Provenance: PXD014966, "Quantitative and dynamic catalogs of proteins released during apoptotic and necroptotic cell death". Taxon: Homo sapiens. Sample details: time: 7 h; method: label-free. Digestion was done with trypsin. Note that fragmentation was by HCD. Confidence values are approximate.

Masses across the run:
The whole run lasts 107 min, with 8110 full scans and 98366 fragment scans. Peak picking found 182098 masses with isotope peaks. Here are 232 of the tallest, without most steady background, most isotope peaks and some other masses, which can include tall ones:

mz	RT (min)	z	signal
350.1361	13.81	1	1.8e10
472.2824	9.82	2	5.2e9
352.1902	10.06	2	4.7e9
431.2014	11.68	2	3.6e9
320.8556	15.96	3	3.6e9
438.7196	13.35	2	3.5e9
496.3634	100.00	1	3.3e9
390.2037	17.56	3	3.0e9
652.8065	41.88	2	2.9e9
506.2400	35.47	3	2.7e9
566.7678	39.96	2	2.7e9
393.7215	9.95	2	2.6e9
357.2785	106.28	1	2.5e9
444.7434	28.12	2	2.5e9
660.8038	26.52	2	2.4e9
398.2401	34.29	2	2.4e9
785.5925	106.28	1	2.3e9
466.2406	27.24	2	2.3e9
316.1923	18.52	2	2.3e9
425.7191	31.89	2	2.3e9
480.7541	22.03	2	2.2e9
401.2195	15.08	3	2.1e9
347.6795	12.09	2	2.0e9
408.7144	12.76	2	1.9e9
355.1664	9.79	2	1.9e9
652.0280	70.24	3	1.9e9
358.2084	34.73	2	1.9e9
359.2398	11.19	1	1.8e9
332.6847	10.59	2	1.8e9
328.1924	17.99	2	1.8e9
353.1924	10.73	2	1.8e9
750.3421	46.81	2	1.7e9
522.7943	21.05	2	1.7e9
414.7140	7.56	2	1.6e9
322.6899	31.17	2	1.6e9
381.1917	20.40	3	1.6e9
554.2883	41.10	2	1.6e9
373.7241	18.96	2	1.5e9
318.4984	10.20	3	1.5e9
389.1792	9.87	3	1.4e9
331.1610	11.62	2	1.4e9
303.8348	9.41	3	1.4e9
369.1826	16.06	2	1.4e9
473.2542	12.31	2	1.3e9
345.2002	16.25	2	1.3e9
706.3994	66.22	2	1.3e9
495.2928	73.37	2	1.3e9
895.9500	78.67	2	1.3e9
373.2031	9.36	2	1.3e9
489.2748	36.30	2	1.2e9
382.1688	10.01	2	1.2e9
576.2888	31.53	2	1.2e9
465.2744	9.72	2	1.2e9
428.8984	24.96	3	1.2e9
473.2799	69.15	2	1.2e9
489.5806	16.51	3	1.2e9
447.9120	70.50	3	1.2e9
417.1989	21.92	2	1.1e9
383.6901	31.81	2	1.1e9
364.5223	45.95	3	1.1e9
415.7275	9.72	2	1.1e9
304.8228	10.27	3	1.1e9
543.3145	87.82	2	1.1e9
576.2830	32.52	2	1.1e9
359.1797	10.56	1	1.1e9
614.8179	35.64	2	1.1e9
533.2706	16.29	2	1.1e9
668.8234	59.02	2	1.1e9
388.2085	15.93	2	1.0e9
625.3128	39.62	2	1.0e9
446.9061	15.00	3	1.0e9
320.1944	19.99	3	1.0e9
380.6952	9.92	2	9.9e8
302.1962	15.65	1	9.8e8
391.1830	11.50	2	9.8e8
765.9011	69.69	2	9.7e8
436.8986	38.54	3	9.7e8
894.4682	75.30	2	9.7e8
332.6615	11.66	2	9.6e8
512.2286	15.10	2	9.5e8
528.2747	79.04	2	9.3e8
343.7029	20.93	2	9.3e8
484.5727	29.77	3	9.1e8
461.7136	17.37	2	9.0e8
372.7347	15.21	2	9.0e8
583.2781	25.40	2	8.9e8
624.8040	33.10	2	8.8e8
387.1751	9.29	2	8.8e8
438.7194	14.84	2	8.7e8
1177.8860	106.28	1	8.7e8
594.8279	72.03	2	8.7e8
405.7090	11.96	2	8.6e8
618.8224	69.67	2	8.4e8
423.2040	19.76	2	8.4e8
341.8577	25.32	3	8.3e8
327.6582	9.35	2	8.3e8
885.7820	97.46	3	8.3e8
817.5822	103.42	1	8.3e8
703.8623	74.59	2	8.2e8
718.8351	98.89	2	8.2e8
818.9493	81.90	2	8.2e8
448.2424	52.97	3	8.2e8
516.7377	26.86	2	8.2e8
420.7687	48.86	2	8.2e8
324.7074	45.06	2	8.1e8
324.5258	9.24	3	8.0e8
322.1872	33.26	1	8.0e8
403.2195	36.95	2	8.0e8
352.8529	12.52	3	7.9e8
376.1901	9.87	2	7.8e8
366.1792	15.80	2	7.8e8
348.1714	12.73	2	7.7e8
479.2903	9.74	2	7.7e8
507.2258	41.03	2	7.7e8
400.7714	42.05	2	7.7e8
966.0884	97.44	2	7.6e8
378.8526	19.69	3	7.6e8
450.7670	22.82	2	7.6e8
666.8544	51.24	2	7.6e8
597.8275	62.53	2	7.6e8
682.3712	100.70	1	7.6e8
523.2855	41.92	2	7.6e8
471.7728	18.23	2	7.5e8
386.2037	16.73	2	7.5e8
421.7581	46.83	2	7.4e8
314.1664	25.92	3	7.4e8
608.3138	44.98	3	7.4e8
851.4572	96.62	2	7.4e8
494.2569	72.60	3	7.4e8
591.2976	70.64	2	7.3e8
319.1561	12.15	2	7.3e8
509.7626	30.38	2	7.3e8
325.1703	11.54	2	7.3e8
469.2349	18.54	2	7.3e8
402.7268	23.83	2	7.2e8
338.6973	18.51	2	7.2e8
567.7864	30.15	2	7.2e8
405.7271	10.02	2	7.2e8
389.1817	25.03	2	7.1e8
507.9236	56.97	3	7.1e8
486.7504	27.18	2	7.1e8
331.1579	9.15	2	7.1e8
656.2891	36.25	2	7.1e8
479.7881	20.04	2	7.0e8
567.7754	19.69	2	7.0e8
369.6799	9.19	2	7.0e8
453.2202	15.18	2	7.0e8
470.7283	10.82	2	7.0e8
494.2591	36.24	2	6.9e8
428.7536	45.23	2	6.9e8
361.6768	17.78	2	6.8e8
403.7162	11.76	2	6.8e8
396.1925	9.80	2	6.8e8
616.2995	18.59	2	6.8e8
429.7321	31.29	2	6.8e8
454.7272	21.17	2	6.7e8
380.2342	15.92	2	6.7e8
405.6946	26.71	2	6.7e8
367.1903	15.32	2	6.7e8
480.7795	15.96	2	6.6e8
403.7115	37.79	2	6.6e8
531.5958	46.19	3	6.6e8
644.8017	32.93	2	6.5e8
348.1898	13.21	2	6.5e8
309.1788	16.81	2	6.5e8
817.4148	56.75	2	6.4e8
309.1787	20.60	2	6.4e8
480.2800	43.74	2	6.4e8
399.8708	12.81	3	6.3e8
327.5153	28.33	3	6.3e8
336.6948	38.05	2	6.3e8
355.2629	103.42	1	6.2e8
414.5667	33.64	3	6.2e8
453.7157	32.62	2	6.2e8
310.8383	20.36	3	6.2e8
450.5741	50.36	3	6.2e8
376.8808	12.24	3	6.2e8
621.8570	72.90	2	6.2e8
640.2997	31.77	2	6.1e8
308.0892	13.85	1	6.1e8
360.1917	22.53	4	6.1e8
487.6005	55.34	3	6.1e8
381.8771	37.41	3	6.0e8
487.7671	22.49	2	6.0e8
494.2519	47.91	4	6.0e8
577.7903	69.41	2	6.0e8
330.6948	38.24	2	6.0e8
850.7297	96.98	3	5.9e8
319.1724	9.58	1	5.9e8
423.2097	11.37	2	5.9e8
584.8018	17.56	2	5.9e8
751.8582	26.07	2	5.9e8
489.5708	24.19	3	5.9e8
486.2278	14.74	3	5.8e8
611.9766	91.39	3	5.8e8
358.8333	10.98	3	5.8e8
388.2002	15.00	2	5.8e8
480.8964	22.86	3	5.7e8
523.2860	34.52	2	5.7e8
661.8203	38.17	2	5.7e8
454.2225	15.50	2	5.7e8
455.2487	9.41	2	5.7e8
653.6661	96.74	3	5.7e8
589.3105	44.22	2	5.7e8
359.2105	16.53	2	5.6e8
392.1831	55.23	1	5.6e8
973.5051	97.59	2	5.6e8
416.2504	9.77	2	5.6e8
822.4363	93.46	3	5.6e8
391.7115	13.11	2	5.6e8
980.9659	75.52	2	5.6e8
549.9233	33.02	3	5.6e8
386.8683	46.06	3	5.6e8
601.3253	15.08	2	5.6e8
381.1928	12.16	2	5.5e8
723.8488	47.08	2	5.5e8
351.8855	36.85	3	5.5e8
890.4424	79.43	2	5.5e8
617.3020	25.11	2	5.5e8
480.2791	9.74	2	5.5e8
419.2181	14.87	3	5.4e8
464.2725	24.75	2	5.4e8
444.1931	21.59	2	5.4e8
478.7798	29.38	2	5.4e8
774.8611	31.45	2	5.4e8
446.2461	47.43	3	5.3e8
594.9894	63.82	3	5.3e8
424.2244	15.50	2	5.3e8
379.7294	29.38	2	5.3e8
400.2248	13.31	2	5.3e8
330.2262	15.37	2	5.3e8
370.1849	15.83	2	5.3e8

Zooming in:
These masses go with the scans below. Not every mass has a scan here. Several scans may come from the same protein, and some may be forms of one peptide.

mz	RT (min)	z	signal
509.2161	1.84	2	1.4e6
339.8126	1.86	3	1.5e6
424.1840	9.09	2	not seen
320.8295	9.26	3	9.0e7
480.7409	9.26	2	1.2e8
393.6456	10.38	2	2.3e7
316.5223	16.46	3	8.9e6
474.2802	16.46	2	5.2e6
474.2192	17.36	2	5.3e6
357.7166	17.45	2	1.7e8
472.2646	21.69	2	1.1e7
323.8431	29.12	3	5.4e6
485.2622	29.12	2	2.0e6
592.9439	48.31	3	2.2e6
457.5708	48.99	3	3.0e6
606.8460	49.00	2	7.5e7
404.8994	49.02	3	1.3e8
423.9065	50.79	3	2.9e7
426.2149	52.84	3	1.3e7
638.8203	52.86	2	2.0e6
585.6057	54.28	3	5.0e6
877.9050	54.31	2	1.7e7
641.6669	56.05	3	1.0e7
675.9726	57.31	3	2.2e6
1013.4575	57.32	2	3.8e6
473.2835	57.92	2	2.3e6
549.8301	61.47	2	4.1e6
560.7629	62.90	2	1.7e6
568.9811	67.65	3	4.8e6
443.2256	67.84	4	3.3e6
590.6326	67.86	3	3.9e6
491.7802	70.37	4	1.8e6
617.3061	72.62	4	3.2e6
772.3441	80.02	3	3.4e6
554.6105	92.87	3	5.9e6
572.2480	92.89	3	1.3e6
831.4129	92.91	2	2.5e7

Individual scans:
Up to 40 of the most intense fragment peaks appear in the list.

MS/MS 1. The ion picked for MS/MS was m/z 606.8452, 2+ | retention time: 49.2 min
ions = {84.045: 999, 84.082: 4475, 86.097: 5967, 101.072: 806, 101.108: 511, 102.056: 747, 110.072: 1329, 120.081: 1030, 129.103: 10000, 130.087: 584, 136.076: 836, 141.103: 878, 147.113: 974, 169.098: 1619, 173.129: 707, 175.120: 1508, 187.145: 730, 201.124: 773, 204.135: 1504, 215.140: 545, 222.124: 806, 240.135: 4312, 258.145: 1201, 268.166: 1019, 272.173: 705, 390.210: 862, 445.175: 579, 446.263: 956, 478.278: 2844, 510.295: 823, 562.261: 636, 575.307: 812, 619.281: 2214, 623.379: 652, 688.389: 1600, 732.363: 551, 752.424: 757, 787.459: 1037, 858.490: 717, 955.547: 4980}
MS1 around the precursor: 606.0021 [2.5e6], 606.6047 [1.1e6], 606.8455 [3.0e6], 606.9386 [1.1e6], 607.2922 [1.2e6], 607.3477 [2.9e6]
Peak annotations: y1 +K at 147.113 | y2 +G at 204.135 | y4 +LE at 446.263 | y5 +E at 575.307 | y6 +L at 688.389 | y7 +V at 787.459 | y8 +A at 858.490 | y9 +P at 955.547 | y9^2 at 478.278 | b2 +KE at 258.145 | y1-18 at 129.103 | y1-17 at 130.087 | b2-18 at 240.135 | a1 at 101.108 | int. PA-28 at 141.103 | int. PA at 169.098 | int. PAV at 268.166 | int. PAVLE at 510.295 | int. PAVLEL at 623.379 | immonium E-18 at 84.045 | immonium K-17 at 84.082 | immonium L/I at 86.097 | immonium E at 102.056
Plausible peptides: {"KEPAVLELEGK": "99%"}
Protein: Adenylyl cyclase-associated protein 1 (CAP1, Q01518)

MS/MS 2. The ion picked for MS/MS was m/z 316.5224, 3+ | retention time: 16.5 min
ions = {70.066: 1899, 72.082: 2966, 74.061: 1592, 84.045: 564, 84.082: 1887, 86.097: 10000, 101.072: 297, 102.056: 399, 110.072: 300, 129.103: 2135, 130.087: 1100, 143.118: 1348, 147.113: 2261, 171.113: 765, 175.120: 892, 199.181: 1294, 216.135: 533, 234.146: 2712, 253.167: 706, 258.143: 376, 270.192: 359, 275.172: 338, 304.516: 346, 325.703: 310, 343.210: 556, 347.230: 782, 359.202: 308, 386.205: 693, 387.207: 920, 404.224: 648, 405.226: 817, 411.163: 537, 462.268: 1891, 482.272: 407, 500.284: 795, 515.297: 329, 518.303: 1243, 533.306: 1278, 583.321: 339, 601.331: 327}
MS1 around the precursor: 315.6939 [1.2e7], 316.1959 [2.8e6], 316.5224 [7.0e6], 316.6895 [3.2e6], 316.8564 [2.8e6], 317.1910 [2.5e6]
Peak annotations: y1 +K at 147.113 | y1^2 at 74.061 | y2 +S at 234.146 | y3 +I at 347.230 | b2 +LR at 270.192 | b4 +ET at 500.284 | b5 +T at 601.331 | y1-18 at 129.103 | y1-17 at 130.087 | y2-18 at 216.135 | b2-17 at 253.167 | b4-18 at 482.272 | b5-18 at 583.321 | immonium E-18 at 84.045 | immonium K-17 at 84.082 | immonium L/I at 86.097 | immonium E at 102.056
Plausible peptides: {"LRETTISK": "99%"}
Protein: WD repeat-containing protein 3 (WDR3, Q9UNX4)

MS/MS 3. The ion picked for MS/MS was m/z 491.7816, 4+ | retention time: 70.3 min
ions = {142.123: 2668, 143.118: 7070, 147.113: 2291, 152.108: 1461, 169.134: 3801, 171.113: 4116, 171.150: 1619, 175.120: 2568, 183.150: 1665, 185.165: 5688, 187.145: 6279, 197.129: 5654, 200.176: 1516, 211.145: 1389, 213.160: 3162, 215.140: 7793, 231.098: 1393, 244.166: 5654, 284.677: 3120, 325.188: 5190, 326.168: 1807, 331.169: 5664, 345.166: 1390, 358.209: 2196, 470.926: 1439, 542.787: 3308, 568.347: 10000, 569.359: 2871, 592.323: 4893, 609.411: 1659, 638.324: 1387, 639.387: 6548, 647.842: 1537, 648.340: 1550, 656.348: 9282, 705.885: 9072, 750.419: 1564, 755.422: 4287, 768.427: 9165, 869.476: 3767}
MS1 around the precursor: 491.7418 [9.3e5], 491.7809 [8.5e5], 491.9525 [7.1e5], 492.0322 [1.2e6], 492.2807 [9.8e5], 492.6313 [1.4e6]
Peak annotations: y1 +R at 175.120 | y8^2 at 542.787 | y9^2 +V at 592.323 | y10^2 +Q at 656.348 | y11^2 +V at 705.885 | y11^3 at 470.926 | y12^2 +V at 755.422 | y10-17^2 at 647.842 | a2 at 215.140 | y10-17^2 isotope at 648.340
Plausible peptides: {"ELVLVVQVHNRPEYLR": "90%"}
Protein: Alpha-1,6-mannosyl-glycoprotein 2-beta-N-acetylglucosaminyltransferase (MGAT2, Q10469)

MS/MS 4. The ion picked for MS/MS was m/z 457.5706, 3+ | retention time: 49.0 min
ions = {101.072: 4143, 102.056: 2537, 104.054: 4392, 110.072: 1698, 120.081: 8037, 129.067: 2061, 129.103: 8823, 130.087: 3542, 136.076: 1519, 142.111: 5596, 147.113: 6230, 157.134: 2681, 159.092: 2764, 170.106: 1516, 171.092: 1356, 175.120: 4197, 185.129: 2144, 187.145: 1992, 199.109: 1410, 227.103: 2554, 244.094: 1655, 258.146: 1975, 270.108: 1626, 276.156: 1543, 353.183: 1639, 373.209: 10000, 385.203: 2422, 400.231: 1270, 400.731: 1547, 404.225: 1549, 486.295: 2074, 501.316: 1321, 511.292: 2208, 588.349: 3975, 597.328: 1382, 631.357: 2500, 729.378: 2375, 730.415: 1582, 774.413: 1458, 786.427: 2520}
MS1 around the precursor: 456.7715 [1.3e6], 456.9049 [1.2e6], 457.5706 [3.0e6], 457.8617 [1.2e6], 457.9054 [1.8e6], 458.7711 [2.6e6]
Peak annotations: y1 +K at 147.113 | y2 +E at 276.156 | y3 +P at 373.209 | y4 +L at 486.295 | y6 +DQ at 729.378 | b5 at 511.292 | y1-18 at 129.103 | y1-17 at 130.087 | y2-18 at 258.146 | y5-17 at 597.328 | int. PDG at 270.108 | immonium Q at 101.072 | immonium E at 102.056 | immonium M at 104.054
Plausible peptides: {"KLPDGMDQLPEK": "99%"}
Protein: MORC family CW-type zinc finger protein 3 (MORC3, Q14149)

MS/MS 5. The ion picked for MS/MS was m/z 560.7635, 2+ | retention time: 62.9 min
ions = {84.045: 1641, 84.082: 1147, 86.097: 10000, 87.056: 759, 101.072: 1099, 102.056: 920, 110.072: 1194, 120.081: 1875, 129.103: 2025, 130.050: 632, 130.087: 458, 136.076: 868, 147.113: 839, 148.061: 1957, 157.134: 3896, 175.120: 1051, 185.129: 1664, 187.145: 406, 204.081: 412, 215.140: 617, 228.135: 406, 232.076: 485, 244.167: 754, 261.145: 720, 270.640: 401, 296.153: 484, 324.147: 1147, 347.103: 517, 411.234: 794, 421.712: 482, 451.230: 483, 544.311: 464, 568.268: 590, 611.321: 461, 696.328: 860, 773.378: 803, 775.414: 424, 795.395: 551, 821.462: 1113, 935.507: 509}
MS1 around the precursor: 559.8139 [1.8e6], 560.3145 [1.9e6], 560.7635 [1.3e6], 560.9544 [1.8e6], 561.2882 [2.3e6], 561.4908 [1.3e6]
Peak annotations: none made
Plausible peptides: unassigned

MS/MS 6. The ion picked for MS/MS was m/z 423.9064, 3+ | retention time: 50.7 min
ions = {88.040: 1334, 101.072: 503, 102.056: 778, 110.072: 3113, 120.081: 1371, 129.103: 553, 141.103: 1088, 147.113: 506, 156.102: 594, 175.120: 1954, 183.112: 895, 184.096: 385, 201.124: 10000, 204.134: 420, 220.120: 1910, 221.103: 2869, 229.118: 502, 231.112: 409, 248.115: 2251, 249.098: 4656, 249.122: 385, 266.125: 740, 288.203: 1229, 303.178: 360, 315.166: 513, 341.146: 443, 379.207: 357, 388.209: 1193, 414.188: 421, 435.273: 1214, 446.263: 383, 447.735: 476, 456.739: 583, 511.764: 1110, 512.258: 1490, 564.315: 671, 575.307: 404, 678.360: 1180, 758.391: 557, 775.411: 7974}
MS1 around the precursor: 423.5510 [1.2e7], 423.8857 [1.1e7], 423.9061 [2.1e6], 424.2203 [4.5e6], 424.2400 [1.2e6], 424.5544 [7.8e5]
Peak annotations: y1 +K at 147.113 | y2 +G at 204.134 | y4 +LE at 446.263 | y5 +E at 575.307 | b2 +[Carbamidomethyl]-KE at 315.166 | y1-18 at 129.103 | b5-18 at 564.315 | immonium E at 102.056
Plausible peptides: {"[Carbamidomethyl]-KEPAVLELEGK": "25%", "KE[Carbamidomethyl]PAVLELEGK": "5%", "another sequence or form": "70%"}
Localization is not certain.
Protein: Adenylyl cyclase-associated protein 1 (CAP1, Q01518), if the peptide is right

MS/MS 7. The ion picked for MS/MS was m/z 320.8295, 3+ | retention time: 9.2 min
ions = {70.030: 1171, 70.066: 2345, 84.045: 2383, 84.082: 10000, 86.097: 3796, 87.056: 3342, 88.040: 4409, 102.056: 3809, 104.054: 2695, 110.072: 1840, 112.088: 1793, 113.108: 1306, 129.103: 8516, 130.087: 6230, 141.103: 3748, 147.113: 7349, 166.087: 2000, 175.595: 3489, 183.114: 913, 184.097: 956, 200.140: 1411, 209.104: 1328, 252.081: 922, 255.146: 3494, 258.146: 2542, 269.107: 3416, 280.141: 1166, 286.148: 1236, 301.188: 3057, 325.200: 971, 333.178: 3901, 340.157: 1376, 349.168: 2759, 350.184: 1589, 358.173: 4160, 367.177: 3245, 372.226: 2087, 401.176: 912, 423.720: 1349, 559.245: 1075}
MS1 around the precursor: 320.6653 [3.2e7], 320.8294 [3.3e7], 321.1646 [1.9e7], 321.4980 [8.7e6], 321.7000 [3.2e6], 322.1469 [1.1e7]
Peak annotations: y1 +K at 147.113 | y3 +GE at 333.178 | y6^2 +RED at 367.177 | y7^2 +L at 423.720 | y1-18 at 129.103 | y1-17 at 130.087 | y2-18 at 258.146 | y5-18 at 559.245 | y6-18^2 at 358.173 | a1 at 87.056 | a2 at 200.140 | int. RED at 401.176 | immonium E-18 at 84.045 | immonium K-17 at 84.082 | immonium L/I at 86.097 | immonium D at 88.040 | immonium E at 102.056 | immonium R-17 at 112.088
Plausible peptides: {"NLREDGEK": "99%"}
Protein: Guanine nucleotide-binding protein G(i) subunit alpha-2 (GNAI2, P04899) (or a close relative)

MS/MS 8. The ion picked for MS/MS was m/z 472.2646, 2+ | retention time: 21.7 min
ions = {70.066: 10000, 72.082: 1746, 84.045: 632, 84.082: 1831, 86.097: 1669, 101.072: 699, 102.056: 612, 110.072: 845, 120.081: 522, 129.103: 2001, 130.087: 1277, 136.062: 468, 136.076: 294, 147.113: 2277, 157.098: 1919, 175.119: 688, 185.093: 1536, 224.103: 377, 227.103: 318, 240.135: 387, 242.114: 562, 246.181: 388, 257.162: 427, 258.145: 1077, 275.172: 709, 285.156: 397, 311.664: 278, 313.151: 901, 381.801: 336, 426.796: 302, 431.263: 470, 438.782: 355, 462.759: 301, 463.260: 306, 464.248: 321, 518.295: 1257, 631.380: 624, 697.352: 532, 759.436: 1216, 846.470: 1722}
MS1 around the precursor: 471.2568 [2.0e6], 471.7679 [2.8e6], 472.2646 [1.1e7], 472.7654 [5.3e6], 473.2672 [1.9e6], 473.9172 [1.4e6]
Peak annotations: y1 +K at 147.113 | y2 +Q at 275.172 | y4 +GV at 431.263 | y5 +S at 518.295 | y6 +I at 631.380 | y8 +GA at 759.436 | y9 +S at 846.470 | b2 +PS at 185.093 | b3 +G at 242.114 | b4 +A at 313.151 | y1-18 at 129.103 | y1-17 at 130.087 | y2-18 at 257.162 | y2-17 at 258.145 | b3-18 at 224.103 | a2 at 157.098 | a4 at 285.156 | prec-18^2 at 463.260 | immonium P at 70.066 | immonium V at 72.082 | immonium Q-17 at 84.045 | immonium K-17 at 84.082 | immonium L/I at 86.097 | immonium Q at 101.072
Plausible peptides: {"PSGAISGVQK": "99%"}
Protein: Serine/threonine-protein kinase TBK1 (TBK1, Q9UHD2)

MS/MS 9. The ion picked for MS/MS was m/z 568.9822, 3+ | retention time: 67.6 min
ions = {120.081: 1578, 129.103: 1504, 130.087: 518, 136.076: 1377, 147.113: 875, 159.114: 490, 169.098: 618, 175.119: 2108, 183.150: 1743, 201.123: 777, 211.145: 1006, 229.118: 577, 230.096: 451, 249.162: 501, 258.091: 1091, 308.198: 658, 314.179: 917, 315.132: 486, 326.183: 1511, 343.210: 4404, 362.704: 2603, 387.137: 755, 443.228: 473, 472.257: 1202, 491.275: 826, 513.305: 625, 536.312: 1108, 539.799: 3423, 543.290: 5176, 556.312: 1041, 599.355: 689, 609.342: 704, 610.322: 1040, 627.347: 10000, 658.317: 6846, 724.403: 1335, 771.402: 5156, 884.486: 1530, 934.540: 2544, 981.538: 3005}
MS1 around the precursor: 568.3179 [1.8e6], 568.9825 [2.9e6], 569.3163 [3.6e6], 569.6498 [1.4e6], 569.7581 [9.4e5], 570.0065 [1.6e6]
Peak annotations: y1 +R at 175.119 | y3 +PA at 343.210 | y4 +E at 472.257 | y5 +A at 543.290 | y6 +D at 658.317 | y7 +L at 771.402 | y8 +L at 884.486 | y9 +P at 981.538 | y9^2 at 491.275 | y10^2 +P at 539.799 | b4 at 443.228 | b5 +L at 556.312 | b6 +A at 627.347 | b6^2 at 314.179 | b7 +P at 724.403 | b7^2 at 362.704 | b9 +PL at 934.540 | y3-17 at 326.183 | b6-18 at 609.342 | b6-17 at 610.322 | a6 at 599.355 | int. AP at 169.098 | int. PL-28 at 183.150 | int. LD-28 at 201.123 | int. PL at 211.145 | int. LD at 229.118 | int. PPL at 308.198 | int. NEA at 315.132 | int. PPLLD at 536.312
Plausible peptides: {"KNEALAPPLLDAEPAR": "99%"}
Protein: Alpha-1,6-mannosyl-glycoprotein 2-beta-N-acetylglucosaminyltransferase (MGAT2, Q10469)

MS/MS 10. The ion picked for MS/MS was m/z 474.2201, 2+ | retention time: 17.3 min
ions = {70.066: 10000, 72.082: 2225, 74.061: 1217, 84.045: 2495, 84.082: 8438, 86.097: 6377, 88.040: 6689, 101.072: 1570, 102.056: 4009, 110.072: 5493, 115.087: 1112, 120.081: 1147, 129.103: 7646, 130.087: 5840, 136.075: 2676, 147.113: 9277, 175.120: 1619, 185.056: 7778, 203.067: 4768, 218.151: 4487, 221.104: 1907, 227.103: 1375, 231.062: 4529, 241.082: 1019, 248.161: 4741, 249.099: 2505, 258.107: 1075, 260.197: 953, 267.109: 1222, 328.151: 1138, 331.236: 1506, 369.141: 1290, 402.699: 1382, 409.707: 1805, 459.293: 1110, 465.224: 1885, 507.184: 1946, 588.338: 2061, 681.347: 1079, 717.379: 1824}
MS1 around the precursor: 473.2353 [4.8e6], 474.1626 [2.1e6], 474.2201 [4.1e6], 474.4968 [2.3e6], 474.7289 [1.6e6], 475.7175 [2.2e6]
Peak annotations: y1 +K at 147.113 | y2 +A at 218.151 | y3 +I at 331.236 | y4 +Q at 459.293 | y5 +E at 588.338 | y6 +E at 717.379 | b2 +DD at 231.062 | y1-18 at 129.103 | y1-17 at 130.087 | a1 at 88.040 | a2 at 203.067 | immonium E-18 at 84.045 | immonium K-17 at 84.082 | immonium L/I at 86.097 | immonium Q at 101.072 | immonium E at 102.056
Plausible peptides: {"DDEEQIAK": "99%"}
Protein: ESF1 homolog (ESF1, Q9H501)

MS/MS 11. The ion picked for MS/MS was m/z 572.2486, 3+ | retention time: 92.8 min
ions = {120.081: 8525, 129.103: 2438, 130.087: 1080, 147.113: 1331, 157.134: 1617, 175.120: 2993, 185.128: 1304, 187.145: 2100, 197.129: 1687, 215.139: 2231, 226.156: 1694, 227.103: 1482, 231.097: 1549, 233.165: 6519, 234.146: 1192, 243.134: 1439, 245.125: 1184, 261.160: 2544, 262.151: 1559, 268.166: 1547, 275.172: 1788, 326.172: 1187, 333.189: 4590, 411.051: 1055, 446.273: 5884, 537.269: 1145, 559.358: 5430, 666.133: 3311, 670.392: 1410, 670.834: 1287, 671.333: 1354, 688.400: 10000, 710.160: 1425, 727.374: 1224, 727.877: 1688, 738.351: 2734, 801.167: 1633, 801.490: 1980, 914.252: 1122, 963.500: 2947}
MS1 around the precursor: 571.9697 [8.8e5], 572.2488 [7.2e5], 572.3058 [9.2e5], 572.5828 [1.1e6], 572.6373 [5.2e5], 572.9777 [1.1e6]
Peak annotations: y1 +R at 175.120 | y2 +S at 262.151 | y3 +A at 333.189 | y4 +L at 446.273 | y5 +I at 559.358 | y6 +E at 688.400 | y7 +I at 801.490 | b8 at 801.167 | b9 +L at 914.252 | y2-17 at 245.125 | y6-18 at 670.392
Plausible peptides: {"GAGTDEGC[Carbamidomethyl]LIEILASR with an iron(III) ion in place of three protons (+52.911 Da) (unlocalised)": "90%"}
Protein: Annexin A4 (ANXA4, P09525)

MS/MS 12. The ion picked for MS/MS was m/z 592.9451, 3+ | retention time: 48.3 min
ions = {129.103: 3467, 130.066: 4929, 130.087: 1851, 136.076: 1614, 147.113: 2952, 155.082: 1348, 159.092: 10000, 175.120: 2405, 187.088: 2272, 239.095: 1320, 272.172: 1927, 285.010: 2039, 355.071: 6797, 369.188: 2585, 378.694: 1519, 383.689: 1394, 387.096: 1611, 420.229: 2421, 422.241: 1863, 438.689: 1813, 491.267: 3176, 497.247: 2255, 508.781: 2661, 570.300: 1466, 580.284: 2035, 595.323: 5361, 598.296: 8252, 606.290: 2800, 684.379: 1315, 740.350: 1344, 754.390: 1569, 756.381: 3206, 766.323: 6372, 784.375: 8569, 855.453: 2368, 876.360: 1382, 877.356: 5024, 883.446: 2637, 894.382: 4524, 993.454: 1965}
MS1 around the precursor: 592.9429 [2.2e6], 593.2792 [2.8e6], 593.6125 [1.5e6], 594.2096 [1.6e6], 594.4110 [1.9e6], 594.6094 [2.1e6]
Peak annotations: y1 +K at 147.113 | y3 +C[Carbamidomethyl]L at 420.229 | y4 +A at 491.267 | y5 +D at 606.290 | y6 +C[Carbamidomethyl] at 766.323 | y7 +Q at 894.382 | y8 +V at 993.454 | b3 +RPD at 369.188 | b4 +Q at 497.247 | b5 +T at 598.296 | b6 +W at 784.375 | b7 +V at 883.446 | y1-18 at 129.103 | y1-17 at 130.087 | y7-17 at 877.356 | y7-18^2 at 438.689 | b5-18 at 580.284 | b6-18^2 at 383.689 | a5 at 570.300 | a6 at 756.381 | a7 at 855.453 | immonium W at 159.092
Plausible peptides: {"RPDQTWVQC[Carbamidomethyl]DAC[Carbamidomethyl]LK": "99%"}
Protein: MORC family CW-type zinc finger protein 3 (MORC3, Q14149)

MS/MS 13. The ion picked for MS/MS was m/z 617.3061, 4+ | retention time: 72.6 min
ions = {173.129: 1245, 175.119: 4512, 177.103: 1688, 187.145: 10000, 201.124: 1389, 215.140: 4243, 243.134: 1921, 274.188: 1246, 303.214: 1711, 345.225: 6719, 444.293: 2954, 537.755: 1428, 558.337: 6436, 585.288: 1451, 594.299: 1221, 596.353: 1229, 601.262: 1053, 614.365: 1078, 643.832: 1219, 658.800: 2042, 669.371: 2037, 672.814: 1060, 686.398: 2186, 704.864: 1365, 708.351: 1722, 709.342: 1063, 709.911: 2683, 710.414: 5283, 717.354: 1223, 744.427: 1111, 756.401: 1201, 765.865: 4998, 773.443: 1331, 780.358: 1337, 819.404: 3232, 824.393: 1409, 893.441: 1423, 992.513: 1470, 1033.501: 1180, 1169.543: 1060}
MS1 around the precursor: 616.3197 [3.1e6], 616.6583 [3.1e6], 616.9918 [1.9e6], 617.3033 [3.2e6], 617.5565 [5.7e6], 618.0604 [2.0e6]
Peak annotations: y1 +R at 175.119 | y2 +V at 274.188 | y3 +A at 345.225 | y4 +V at 444.293 | y5 +N at 558.337 | y6 +Q at 686.398 | b2 +TL at 215.140 | b9^2 at 537.755 | b10^2 +L at 594.299 | b11^2 +V at 643.832 | b12^2 +E at 708.351 | b13^2 +D at 765.865 | y6-17 at 669.371 | y7-17 at 756.401 | y9-18 at 1033.501 | b10-18^2 at 585.288 | a2 at 187.145 | int. SL-28 at 173.129 | int. SL at 201.124
Plausible peptides: {"TLFSTHYHSLVEDYSQNVAVR": "99%"}
Protein: DNA mismatch repair protein Msh6 (MSH6, P52701)

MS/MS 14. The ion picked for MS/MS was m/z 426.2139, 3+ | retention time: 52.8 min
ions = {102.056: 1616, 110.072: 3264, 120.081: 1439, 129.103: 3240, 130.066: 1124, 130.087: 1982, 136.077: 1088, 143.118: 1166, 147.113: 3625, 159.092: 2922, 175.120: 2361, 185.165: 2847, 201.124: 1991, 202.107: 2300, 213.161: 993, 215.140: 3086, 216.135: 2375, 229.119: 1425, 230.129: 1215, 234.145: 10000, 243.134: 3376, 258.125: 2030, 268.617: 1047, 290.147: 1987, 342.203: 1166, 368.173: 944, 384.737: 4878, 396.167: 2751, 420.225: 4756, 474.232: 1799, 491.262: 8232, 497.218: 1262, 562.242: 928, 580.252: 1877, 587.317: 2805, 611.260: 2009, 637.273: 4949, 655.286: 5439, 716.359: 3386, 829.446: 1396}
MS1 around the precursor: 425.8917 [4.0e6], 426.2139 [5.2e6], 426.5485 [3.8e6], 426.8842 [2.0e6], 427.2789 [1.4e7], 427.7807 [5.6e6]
Peak annotations: y1 +K at 147.113 | y2 +S at 234.145 | y3 +W at 420.225 | y4 +A at 491.262 | y1-18 at 129.103 | y1-17 at 130.087 | y2-18 at 216.135 | y4-17 at 474.232 | y5-17 at 587.317 | b3-18 at 396.167 | b4-18 at 497.218 | b6-18 at 655.286 | a1 at 102.056 | int. AW-28 at 230.129 | int. AW at 258.125 | immonium H at 110.072 | immonium F at 120.081 | immonium W at 159.092
Plausible peptides: {"EFHTTGLAWSK": "90%"}
Protein: Adenylyl cyclase-associated protein 1 (CAP1, Q01518)

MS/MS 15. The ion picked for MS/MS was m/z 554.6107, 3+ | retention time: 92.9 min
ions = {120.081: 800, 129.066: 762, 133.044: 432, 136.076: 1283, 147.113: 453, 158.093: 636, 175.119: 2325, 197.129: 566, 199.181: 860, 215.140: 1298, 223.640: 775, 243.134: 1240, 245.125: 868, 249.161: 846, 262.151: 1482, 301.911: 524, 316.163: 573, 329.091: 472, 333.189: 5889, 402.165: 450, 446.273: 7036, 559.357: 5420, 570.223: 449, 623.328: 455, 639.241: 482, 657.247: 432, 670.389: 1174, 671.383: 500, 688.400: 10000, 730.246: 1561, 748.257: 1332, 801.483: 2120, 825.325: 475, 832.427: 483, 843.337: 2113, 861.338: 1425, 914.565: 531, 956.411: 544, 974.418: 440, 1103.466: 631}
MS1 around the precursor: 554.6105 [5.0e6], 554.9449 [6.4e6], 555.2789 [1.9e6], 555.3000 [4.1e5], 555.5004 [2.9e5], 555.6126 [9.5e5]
Against scan 11, the neutral mass is about 52.91 Da lighter. The peaks in common include scan 11's y1, y2, y3, y4, y5, y6 and y7. Moved by the same mass: that scan's b8 to 748.257, b9 to 861.338.
Peak annotations: y1 +R at 175.119 | y2 +S at 262.151 | y3 +A at 333.189 | y4 +L at 446.273 | y4^2 at 223.640 | y5 +I at 559.357 | y6 +E at 688.400 | y7 +I at 801.483 | y8 +L at 914.565 | b2 +GA at 129.066 | b5 +GTD at 402.165 | b8 +EGC[Carbamidomethyl] at 748.257 | b9 +L at 861.338 | b10 +I at 974.418 | b11 +E at 1103.466 | y2-17 at 245.125 | y3-17 at 316.163 | y6-18 at 670.389 | b8-18 at 730.246 | b9-18 at 843.337 | b10-18 at 956.411 | a3 at 158.093 | int. IE-28 at 215.140 | int. IE at 243.134 | immonium C(cam) at 133.044
Plausible peptides: {"GAGTDEGC[Carbamidomethyl]LIEILASR": "99%"}
Protein: Annexin A4 (ANXA4, P09525)

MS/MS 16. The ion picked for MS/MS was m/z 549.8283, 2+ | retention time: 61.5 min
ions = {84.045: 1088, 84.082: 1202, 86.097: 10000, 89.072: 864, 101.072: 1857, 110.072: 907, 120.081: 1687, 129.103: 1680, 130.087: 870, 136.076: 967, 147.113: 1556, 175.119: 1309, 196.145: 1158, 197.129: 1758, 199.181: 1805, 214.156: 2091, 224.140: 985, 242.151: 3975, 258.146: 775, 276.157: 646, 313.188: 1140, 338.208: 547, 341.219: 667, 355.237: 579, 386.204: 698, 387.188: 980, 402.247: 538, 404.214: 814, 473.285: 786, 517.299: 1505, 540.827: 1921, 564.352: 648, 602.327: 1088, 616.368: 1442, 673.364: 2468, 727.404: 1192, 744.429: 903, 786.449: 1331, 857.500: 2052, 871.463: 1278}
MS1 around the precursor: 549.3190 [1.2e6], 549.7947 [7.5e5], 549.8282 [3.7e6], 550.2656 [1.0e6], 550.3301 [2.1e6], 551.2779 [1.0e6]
Peak annotations: y1 +K at 147.113 | y2 +E at 276.157 | y3 +Q at 404.214 | y4 +I at 517.299 | y5 +V at 616.368 | y6 +Q at 744.429 | b2 +QL at 242.151 | b3 +L at 355.237 | y1-18 at 129.103 | y1-17 at 130.087 | y2-18 at 258.146 | y3-18 at 386.204 | y3-17 at 387.188 | y6-17 at 727.404 | b2-18 at 224.140 | b3-17 at 338.208 | b5-18 at 564.352 | a1 at 101.072 | a2 at 214.156 | prec-18^2 at 540.827 | int. LQV at 341.219 | immonium E-18 at 84.045 | immonium K-17 at 84.082 | immonium L/I at 86.097
Plausible peptides: {"QLLQVIQEK": "99%"}
Protein: ESF1 homolog (ESF1, Q9H501)

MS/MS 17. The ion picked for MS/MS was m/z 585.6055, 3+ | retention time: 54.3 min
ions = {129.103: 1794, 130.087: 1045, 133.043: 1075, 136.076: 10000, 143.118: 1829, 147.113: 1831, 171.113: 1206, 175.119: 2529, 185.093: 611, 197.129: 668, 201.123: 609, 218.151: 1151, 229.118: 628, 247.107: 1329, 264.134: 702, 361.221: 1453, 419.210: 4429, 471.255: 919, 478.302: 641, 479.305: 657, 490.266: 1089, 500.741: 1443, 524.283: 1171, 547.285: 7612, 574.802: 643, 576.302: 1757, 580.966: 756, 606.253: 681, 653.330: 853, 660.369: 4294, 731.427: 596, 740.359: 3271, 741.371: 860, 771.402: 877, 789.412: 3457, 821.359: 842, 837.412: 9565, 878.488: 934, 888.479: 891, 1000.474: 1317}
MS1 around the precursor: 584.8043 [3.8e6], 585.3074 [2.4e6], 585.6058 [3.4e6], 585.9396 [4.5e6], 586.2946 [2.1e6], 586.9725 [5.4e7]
Peak annotations: y1 +R at 175.119 | y3 +SV at 361.221 | y4 +E at 490.266 | y5 +G at 547.285 | y6 +I at 660.369 | y7 +E at 789.412 | y8 +V at 888.479 | b5 at 606.253 | y7-18 at 771.402 | immonium C(cam) at 133.043
Plausible peptides: {"FSNQETC[Carbamidomethyl]VEIGESVR": "99%"}
Protein: Ribose-phosphate pyrophosphokinase 1 (PRPS1, P60891)

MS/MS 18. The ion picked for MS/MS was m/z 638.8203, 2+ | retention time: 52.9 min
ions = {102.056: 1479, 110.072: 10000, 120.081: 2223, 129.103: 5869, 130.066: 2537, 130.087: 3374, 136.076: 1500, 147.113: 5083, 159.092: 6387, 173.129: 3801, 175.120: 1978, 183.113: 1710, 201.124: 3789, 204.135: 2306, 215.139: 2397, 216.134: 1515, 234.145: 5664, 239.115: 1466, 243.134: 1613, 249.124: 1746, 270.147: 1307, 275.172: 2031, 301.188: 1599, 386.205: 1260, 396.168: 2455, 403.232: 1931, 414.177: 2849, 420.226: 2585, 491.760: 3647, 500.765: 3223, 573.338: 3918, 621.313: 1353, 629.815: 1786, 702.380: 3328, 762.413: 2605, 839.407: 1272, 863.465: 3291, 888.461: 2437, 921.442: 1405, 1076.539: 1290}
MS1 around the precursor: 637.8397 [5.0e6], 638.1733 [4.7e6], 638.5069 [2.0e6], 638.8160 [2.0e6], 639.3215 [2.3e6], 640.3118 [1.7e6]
The same neutral mass as scan 14, at another charge and at about the same time. Recurring here: that scan's y1, y2 and y3.
Peak annotations: y1 +K at 147.113 | y2 +S at 234.145 | y3 +W at 420.226 | y7 at 762.413 | y8 +T at 863.465 | y9^2 +H at 500.765 | b3 +EFH at 414.177 | y1-18 at 129.103 | y1-17 at 130.087 | y2-18 at 216.134 | y9-18^2 at 491.760 | b3-18 at 396.168 | b8-18 at 839.407 | a1 at 102.056 | a2 at 249.124 | prec-18^2 at 629.815 | int. HT at 239.115 | immonium H at 110.072 | immonium F at 120.081 | immonium W at 159.092
Plausible peptides: {"EFHTTGLAWSK": "99%"}
Protein: Adenylyl cyclase-associated protein 1 (CAP1, Q01518)

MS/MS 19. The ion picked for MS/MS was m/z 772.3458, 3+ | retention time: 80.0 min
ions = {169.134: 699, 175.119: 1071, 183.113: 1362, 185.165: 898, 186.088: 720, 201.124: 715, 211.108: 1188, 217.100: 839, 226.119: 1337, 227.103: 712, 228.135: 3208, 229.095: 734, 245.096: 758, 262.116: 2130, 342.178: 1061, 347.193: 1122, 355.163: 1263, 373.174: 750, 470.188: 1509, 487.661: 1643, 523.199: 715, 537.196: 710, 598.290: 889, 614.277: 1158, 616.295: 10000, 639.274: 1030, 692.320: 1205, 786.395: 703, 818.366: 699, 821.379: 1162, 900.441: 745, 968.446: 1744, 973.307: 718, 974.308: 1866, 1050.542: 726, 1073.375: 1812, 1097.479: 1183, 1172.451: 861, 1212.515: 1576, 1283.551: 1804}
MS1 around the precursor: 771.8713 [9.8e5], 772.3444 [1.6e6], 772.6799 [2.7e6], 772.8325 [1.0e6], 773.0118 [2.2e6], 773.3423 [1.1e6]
Peak annotations: y5 at 616.295 | b2 +IN at 228.135 | b3 +N at 342.178 | b8 at 973.307 | y3-18 at 373.174 | y5-18 at 598.290 | b2-17 at 211.108 | int. PQE at 355.163 | int. PQED at 470.188
Plausible peptides: {"INNAC[Carbamidomethyl]FEAVVVTNTIPQEDK + an iron(III) ion in place of three protons (+52.911 Da) (site open)": "40%", "another sequence or form": "60%"}
Protein: Ribose-phosphate pyrophosphokinase 1 (PRPS1, P60891), if the peptide is right

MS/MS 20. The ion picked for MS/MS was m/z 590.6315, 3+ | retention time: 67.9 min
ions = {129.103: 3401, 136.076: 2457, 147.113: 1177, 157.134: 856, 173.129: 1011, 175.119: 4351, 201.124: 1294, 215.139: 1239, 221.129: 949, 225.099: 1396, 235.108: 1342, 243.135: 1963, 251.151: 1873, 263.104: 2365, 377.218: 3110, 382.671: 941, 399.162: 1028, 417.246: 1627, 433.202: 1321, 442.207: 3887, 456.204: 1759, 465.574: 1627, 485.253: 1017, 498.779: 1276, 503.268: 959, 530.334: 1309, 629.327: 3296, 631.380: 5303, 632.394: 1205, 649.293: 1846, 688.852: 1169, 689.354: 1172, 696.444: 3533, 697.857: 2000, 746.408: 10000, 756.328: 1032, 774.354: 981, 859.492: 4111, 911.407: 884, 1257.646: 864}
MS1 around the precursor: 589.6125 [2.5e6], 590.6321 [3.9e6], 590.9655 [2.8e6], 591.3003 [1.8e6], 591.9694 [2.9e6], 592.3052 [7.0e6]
Peak annotations: y1 +R at 175.119 | y3 +LE at 417.246 | y4 +L at 530.334 | y5 +T at 631.380 | y6 +D at 746.408 | y7 +I at 859.492 | y8^2 +H at 498.779 | y11 +SSS at 1257.646 | y11^2 at 629.327 | y12^2 +H at 697.857 | y12^3 at 465.574 | y13^3 +L at 503.268 | b2 +FD at 263.104 | b8 at 911.407 | b8^2 at 456.204 | y12-18^2 at 688.852 | b7-18 at 756.328 | a2 at 235.108 | int. TL at 215.139 | int. HS at 225.099 | int. LE at 243.135 | int. LH at 251.151 | int. HSSS at 399.162 | y12-18^2 isotope at 689.354
Plausible peptides: {"FDLHSSSHIDTLLER": "99%"}
Protein: Serine/threonine-protein phosphatase 6 regulatory subunit 3 (PPP6R3, Q5H9R7)

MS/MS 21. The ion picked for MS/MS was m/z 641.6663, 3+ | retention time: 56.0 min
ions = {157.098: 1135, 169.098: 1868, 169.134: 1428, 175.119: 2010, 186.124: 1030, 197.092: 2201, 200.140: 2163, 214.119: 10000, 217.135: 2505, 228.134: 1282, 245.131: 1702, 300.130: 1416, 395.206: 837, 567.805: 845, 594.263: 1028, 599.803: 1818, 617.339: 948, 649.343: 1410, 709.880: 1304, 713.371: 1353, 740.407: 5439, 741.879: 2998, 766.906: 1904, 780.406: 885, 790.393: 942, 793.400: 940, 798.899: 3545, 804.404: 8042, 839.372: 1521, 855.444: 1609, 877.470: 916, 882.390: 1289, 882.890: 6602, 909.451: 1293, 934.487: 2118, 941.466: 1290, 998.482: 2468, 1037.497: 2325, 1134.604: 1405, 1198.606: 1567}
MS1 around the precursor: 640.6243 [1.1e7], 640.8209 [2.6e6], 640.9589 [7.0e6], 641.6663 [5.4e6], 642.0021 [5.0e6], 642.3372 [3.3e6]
Peak annotations: y1 +R at 175.119 | y6 at 594.263 | y8 +PI at 804.404 | y9 +H at 941.466 | y10 +G at 998.482 | y12 +SL at 1198.606 | y12^2 at 599.803 | y13^2 +V at 649.343 | y15^2 +GA at 713.371 | y16^2 +G at 741.879 | y17^2 +N at 798.899 | y18^2 +I at 855.444 | b2 +VN at 214.119 | y8-64 at 740.407 | y9-64 at 877.470 | y10-64 at 934.487 | y12-64 at 1134.604 | y12-64^2 at 567.805 | y13-64^2 at 617.339 | y16-64^2 at 709.880 | y17-64^2 at 766.906 | y17-17^2 at 790.393 | b2-17 at 197.092 | a2 at 186.124 | int. NI-28 at 200.140 | int. NI at 228.134 | int. NGGA at 300.130 | int. SLGH at 395.206
Plausible peptides: {"VNINGGAVSLGHPIGM[Oxidation]SGAR": "99%"}
Protein: Acetyl-CoA acetyltransferase, mitochondrial (ACAT1, P24752)

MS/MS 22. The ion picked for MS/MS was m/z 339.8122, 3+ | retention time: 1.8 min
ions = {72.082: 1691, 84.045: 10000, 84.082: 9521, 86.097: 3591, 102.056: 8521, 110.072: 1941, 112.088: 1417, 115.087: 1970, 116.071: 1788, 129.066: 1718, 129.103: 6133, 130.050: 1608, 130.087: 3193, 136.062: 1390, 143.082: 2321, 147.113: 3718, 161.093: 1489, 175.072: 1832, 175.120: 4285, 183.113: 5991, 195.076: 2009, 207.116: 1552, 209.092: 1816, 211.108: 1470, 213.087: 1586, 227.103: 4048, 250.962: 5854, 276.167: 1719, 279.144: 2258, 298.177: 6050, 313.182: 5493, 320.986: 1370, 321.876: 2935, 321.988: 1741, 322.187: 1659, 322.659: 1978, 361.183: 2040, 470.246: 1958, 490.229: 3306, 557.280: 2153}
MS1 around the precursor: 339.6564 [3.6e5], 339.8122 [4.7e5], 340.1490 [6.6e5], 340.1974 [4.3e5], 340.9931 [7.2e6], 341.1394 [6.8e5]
Peak annotations: y1 +R at 175.120 | y2 +T at 276.167 | y3^2 +H at 207.116 | y4 +G at 470.246 | y5 +S at 557.280 | y5^2 at 279.144 | y6^2 +S at 322.659 | a1 at 102.056 | immonium E-18 at 84.045 | immonium H at 110.072 | immonium R-17 at 112.088
Plausible peptides: {"EEDSSGHTR": "99%"}
Protein: DNA mismatch repair protein Msh6 (MSH6, P52701)

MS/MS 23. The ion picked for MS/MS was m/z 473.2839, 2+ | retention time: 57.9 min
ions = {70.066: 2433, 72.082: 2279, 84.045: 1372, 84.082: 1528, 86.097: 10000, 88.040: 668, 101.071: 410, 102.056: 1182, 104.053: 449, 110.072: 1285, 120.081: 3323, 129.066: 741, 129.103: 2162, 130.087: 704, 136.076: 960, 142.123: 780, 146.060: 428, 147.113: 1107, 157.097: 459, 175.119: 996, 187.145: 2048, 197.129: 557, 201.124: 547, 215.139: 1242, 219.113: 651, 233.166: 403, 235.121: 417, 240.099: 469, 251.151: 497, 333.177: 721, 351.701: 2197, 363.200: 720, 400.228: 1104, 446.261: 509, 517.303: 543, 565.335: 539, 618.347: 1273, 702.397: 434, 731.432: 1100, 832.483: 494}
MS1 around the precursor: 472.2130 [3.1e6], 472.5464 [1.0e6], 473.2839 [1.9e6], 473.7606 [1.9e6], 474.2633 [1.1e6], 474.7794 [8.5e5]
Peak annotations: y1 +K at 147.113 | y3 +GE at 333.177 | y4 +L at 446.261 | y5 +A at 517.303 | y6 +T at 618.347 | y7 +I at 731.432 | y8 +T at 832.483 | b2 +LT at 215.139 | y1-18 at 129.103 | y1-17 at 130.087 | b2-18 at 197.129 | a2 at 187.145 | immonium E-18 at 84.045 | immonium K-17 at 84.082 | immonium L/I at 86.097 | immonium E at 102.056
Plausible peptides: {"LTITALGEK": "99%"}
Protein: MORC family CW-type zinc finger protein 3 (MORC3, Q14149)

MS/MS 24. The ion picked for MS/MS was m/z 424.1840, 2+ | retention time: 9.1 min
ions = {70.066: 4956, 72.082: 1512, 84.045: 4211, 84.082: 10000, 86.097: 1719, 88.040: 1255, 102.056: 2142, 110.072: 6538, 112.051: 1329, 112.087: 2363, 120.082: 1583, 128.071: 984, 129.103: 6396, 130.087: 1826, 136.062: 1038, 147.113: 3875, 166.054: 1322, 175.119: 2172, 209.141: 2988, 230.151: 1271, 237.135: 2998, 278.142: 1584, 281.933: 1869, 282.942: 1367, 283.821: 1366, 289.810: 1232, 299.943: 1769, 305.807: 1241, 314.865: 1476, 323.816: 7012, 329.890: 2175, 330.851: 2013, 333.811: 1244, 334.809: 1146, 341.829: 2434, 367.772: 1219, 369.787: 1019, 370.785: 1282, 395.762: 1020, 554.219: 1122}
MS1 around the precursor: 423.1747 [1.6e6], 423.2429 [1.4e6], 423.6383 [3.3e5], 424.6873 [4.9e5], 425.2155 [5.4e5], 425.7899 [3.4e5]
Peak annotations: y1 +K at 147.113 | b2 +HV at 237.135 | b5 +SDD at 554.219 | y1-18 at 129.103 | y1-17 at 130.087 | y2-64 at 230.151 | a2 at 209.141 | immonium V at 72.082 | immonium K-17 at 84.082 | immonium D at 88.040 | immonium H at 110.072
Plausible peptides: {"HVSDDM[Oxidation]K": "98%"}
Protein: Adenylyl cyclase-associated protein 1 (CAP1, Q01518)

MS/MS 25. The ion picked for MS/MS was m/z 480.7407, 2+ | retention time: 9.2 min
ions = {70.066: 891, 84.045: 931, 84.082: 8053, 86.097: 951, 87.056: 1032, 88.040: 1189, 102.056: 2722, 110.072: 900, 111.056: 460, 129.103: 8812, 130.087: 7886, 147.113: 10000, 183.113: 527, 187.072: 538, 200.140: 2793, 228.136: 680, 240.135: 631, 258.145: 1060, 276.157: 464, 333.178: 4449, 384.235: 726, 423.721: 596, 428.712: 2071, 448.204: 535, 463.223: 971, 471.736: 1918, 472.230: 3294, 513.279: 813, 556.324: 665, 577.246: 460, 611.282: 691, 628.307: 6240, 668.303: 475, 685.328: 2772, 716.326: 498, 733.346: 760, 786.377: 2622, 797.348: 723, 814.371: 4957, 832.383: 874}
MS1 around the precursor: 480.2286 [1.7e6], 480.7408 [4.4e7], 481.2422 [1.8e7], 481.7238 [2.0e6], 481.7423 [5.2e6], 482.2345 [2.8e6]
Same neutral mass as scan 7, in a different charge state and at about the same time. Recurring here: scan 7's y1, y3 and y7^2.
Peak annotations: y1 +K at 147.113 | y2 +E at 276.157 | y3 +G at 333.178 | y4 +D at 448.204 | y5 +E at 577.246 | y6 +R at 733.346 | y7^2 +L at 423.721 | b2 +NL at 228.136 | b3 +R at 384.235 | b4 +E at 513.279 | b5 +D at 628.307 | b6 +G at 685.328 | b7 +E at 814.371 | y1-18 at 129.103 | y1-17 at 130.087 | y2-18 at 258.145 | y6-17 at 716.326 | b5-17 at 611.282 | b6-17 at 668.303 | b7-17 at 797.348 | a1 at 87.056 | a2 at 200.140 | a7 at 786.377 | prec-18^2 at 471.736 | prec-17^2 at 472.230 | int. GE at 187.072 | immonium E-18 at 84.045 | immonium K-17 at 84.082 | immonium L/I at 86.097 | immonium D at 88.040 | immonium E at 102.056
Plausible peptides: {"NLREDGEK": "99%"}
Protein: Guanine nucleotide-binding protein G(i) subunit alpha-2 (GNAI2, P04899) (or a close relative)

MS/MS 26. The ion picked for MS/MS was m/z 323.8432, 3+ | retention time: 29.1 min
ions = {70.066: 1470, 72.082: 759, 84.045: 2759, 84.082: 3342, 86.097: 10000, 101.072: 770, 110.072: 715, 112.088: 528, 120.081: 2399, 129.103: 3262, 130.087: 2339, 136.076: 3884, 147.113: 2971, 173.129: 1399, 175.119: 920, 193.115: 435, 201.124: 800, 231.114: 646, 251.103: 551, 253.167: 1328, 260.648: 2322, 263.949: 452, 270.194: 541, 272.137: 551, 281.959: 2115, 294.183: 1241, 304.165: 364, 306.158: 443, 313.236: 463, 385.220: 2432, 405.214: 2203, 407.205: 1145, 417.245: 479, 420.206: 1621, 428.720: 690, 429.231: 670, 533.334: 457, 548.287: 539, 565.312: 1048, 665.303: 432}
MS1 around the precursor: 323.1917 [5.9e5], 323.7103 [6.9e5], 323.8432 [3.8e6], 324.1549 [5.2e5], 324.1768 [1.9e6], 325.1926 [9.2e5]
Peak annotations: y1 +K at 147.113 | y2 +F at 294.183 | y6^2 at 428.720 | b2 +LR at 270.194 | b3 +D at 385.220 | b3^2 at 193.115 | b4 +Y at 548.287 | y1-18 at 129.103 | y1-17 at 130.087 | y3-17 at 405.214 | y6-17^2 at 420.206 | b2-17 at 253.167 | int. RD at 272.137 | immonium Q-17 at 84.045 | immonium K-17 at 84.082 | immonium L/I at 86.097 | immonium Q at 101.072 | immonium R-17 at 112.088 | immonium F at 120.081 | immonium Y at 136.076
Plausible peptides: {"LRDYQFK": "99%"}
Protein: ESF1 homolog (ESF1, Q9H501)

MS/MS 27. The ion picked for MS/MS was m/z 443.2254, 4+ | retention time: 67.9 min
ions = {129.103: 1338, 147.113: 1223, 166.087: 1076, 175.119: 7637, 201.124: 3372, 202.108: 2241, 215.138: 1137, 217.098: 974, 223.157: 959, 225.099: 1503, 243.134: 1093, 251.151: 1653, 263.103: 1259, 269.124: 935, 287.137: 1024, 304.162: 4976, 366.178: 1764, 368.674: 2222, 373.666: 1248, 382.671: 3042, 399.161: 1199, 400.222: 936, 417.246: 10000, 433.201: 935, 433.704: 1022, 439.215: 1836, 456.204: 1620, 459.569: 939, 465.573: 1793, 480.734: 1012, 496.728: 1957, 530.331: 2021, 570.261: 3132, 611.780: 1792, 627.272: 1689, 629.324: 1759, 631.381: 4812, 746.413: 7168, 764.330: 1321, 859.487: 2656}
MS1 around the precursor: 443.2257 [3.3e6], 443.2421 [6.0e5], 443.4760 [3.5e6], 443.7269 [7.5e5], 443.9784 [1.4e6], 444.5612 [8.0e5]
Same neutral mass as scan 20, at another charge and at about the same time. The peaks in common include scan 20's y1, y3, y4, y5, y6, y7, y11^2 and y12^3.
Peak annotations: y1 +R at 175.119 | y2 +E at 304.162 | y3 +L at 417.246 | y4 +L at 530.331 | y5 +T at 631.381 | y6 +D at 746.413 | y7 +I at 859.487 | y11^2 at 629.324 | y12^3 +H at 465.573 | b2 +FD at 263.103 | b8^2 at 456.204 | b10^2 +ID at 570.261 | y2-17 at 287.137 | y3-17 at 400.222 | b11-18^2 at 611.780 | int. TL at 215.138 | int. LH-28 at 223.157 | int. HS at 225.099 | int. LE at 243.134 | int. LH at 251.151 | int. DLH at 366.178 | int. HSSS at 399.161
Plausible peptides: {"FDLHSSSHIDTLLER": "99%"}
Protein: Serine/threonine-protein phosphatase 6 regulatory subunit 3 (PPP6R3, Q5H9R7)

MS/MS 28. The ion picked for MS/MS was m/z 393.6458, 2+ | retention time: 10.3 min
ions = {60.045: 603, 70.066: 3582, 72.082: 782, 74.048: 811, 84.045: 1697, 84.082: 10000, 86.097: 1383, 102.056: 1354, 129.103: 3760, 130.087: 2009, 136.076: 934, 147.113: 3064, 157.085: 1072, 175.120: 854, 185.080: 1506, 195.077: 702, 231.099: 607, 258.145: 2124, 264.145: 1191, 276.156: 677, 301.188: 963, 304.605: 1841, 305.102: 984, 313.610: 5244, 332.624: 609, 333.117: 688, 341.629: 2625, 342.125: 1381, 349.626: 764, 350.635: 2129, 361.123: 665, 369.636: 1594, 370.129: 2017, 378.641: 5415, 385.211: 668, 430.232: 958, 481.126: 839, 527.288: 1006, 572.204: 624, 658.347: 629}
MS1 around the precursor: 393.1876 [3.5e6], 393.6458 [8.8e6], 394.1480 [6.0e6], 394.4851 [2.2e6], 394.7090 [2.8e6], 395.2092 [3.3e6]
Peak annotations: none made
Plausible peptides: unknown

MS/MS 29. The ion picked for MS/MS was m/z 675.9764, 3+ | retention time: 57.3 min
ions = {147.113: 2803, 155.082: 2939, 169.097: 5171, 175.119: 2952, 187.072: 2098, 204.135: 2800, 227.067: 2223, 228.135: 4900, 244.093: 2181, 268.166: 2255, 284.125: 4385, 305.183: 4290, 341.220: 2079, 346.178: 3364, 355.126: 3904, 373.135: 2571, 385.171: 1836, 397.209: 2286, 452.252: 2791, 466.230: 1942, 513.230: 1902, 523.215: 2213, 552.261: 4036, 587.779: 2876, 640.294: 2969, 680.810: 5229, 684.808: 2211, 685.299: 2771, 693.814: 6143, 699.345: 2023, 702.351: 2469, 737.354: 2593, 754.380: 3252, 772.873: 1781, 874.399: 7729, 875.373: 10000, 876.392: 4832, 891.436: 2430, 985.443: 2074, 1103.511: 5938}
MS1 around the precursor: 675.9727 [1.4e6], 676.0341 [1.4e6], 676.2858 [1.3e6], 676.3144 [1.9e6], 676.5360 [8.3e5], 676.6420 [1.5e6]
Peak annotations: y1 +K at 147.113 | y2 +G at 204.135 | y3 +T at 305.183 | y4 +F at 452.252 | y6 +SY at 702.351 | y8 +GD at 874.399 | y10 +TQ at 1103.511 | y10^2 at 552.261 | y13^2 +PGE at 693.814 | y17^2 at 891.436 | b3 +EDQ at 373.135 | b6 +PAV at 640.294 | b7 +P at 737.354 | y9-17 at 985.443 | y13-18^2 at 684.808 | y13-17^2 at 685.299 | b2-18 at 227.067 | b3-18 at 355.126 | b5-18 at 523.215 | int. PG at 155.082 | int. PA at 169.097 | int. GE at 187.072 | int. DQ at 244.093 | int. PAV at 268.166 | int. PGE at 284.125 | int. PGET at 385.171 | int. PGETQ at 513.230
Plausible peptides: {"EDQPAVPGETQGDSYFTGK": "99%"}
Protein: WD repeat-containing protein 3 (WDR3, Q9UNX4)

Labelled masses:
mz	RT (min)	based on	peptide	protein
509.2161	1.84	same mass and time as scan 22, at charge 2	EEDSSGHTR	MSH6
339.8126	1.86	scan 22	EEDSSGHTR	MSH6
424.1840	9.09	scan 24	HVSDDM[Oxidation]K	CAP1
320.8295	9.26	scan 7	NLREDGEK	GNAI2 (or a close relative)
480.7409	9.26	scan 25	NLREDGEK	GNAI2 (or a close relative)
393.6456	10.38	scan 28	unassigned	-
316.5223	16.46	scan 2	LRETTISK	WDR3
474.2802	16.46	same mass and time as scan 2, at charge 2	LRETTISK	WDR3
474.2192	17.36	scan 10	DDEEQIAK	ESF1
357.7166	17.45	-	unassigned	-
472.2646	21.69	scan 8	PSGAISGVQK	TBK1
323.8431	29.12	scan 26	LRDYQFK	ESF1
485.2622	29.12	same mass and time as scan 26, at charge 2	LRDYQFK	ESF1
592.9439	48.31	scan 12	RPDQTWVQC[Carbamidomethyl]DAC[Carbamidomethyl]LK	MORC3
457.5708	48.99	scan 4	KLPDGMDQLPEK	MORC3
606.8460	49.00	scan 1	KEPAVLELEGK	CAP1
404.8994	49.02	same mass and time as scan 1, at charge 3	KEPAVLELEGK	CAP1
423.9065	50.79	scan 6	[Carbamidomethyl]-KEPAVLELEGK (only a guess)	CAP1, if the peptide is right
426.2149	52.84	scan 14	EFHTTGLAWSK	CAP1
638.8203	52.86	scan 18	EFHTTGLAWSK	CAP1
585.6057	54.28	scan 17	FSNQETC[Carbamidomethyl]VEIGESVR	PRPS1
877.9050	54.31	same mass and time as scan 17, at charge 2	FSNQETC[Carbamidomethyl]VEIGESVR	PRPS1
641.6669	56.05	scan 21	VNINGGAVSLGHPIGM[Oxidation]SGAR	ACAT1
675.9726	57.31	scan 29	EDQPAVPGETQGDSYFTGK	WDR3
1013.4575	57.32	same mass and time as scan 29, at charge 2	EDQPAVPGETQGDSYFTGK	WDR3
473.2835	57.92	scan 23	LTITALGEK	MORC3
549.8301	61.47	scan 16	QLLQVIQEK	ESF1
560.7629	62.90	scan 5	unassigned	-
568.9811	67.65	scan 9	KNEALAPPLLDAEPAR	MGAT2
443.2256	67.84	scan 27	FDLHSSSHIDTLLER	PPP6R3
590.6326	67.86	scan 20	FDLHSSSHIDTLLER	PPP6R3
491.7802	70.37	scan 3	ELVLVVQVHNRPEYLR	MGAT2
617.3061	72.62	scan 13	TLFSTHYHSLVEDYSQNVAVR	MSH6
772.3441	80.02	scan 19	INNAC[Carbamidomethyl]FEAVVVTNTIPQEDK plus an iron(III) ion in place of three protons (+52.911 Da), site not determined (only a guess)	PRPS1, if the peptide is right
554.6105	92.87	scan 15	GAGTDEGC[Carbamidomethyl]LIEILASR	ANXA4
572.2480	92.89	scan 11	GAGTDEGC[Carbamidomethyl]LIEILASR, carrying an iron(III) ion in place of three protons (+52.911 Da) at an undetermined site	ANXA4
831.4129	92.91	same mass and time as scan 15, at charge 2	GAGTDEGC[Carbamidomethyl]LIEILASR	ANXA4

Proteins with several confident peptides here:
- Scans 1, 14, 18 and 24: 3 peptides of Adenylyl cyclase-associated protein 1 (CAP1, Q01518). These scans cover residues 199-209, 273-279 and 317-327 of its 475 residues. Scan 6 may belong here too.
- Scans 2 and 29: 2 peptides of WD repeat-containing protein 3 (WDR3, Q9UNX4). These scans cover residues 730-748 and 880-887 of its 943 residues.
- Scans 3 and 9: 2 peptides of Alpha-1,6-mannosyl-glycoprotein 2-beta-N-acetylglucosaminyltransferase (MGAT2, Q10469). These scans cover residues 33-48 and 117-132 of its 447 residues.
- Scans 4, 12 and 23: 3 peptides of MORC family CW-type zinc finger protein 3 (MORC3, Q14149). These scans cover residues 369-377, 405-418 and 421-432 of its 939 residues.
- Scans 10, 16 and 26: 3 peptides of ESF1 homolog (ESF1, Q9H501). These scans cover residues 423-429, 574-581 and 584-592 of its 851 residues.
- Scans 13 and 22: 2 peptides of DNA mismatch repair protein Msh6 (MSH6, P52701). These scans cover residues 546-554 and 1243-1263 of its 1360 residues.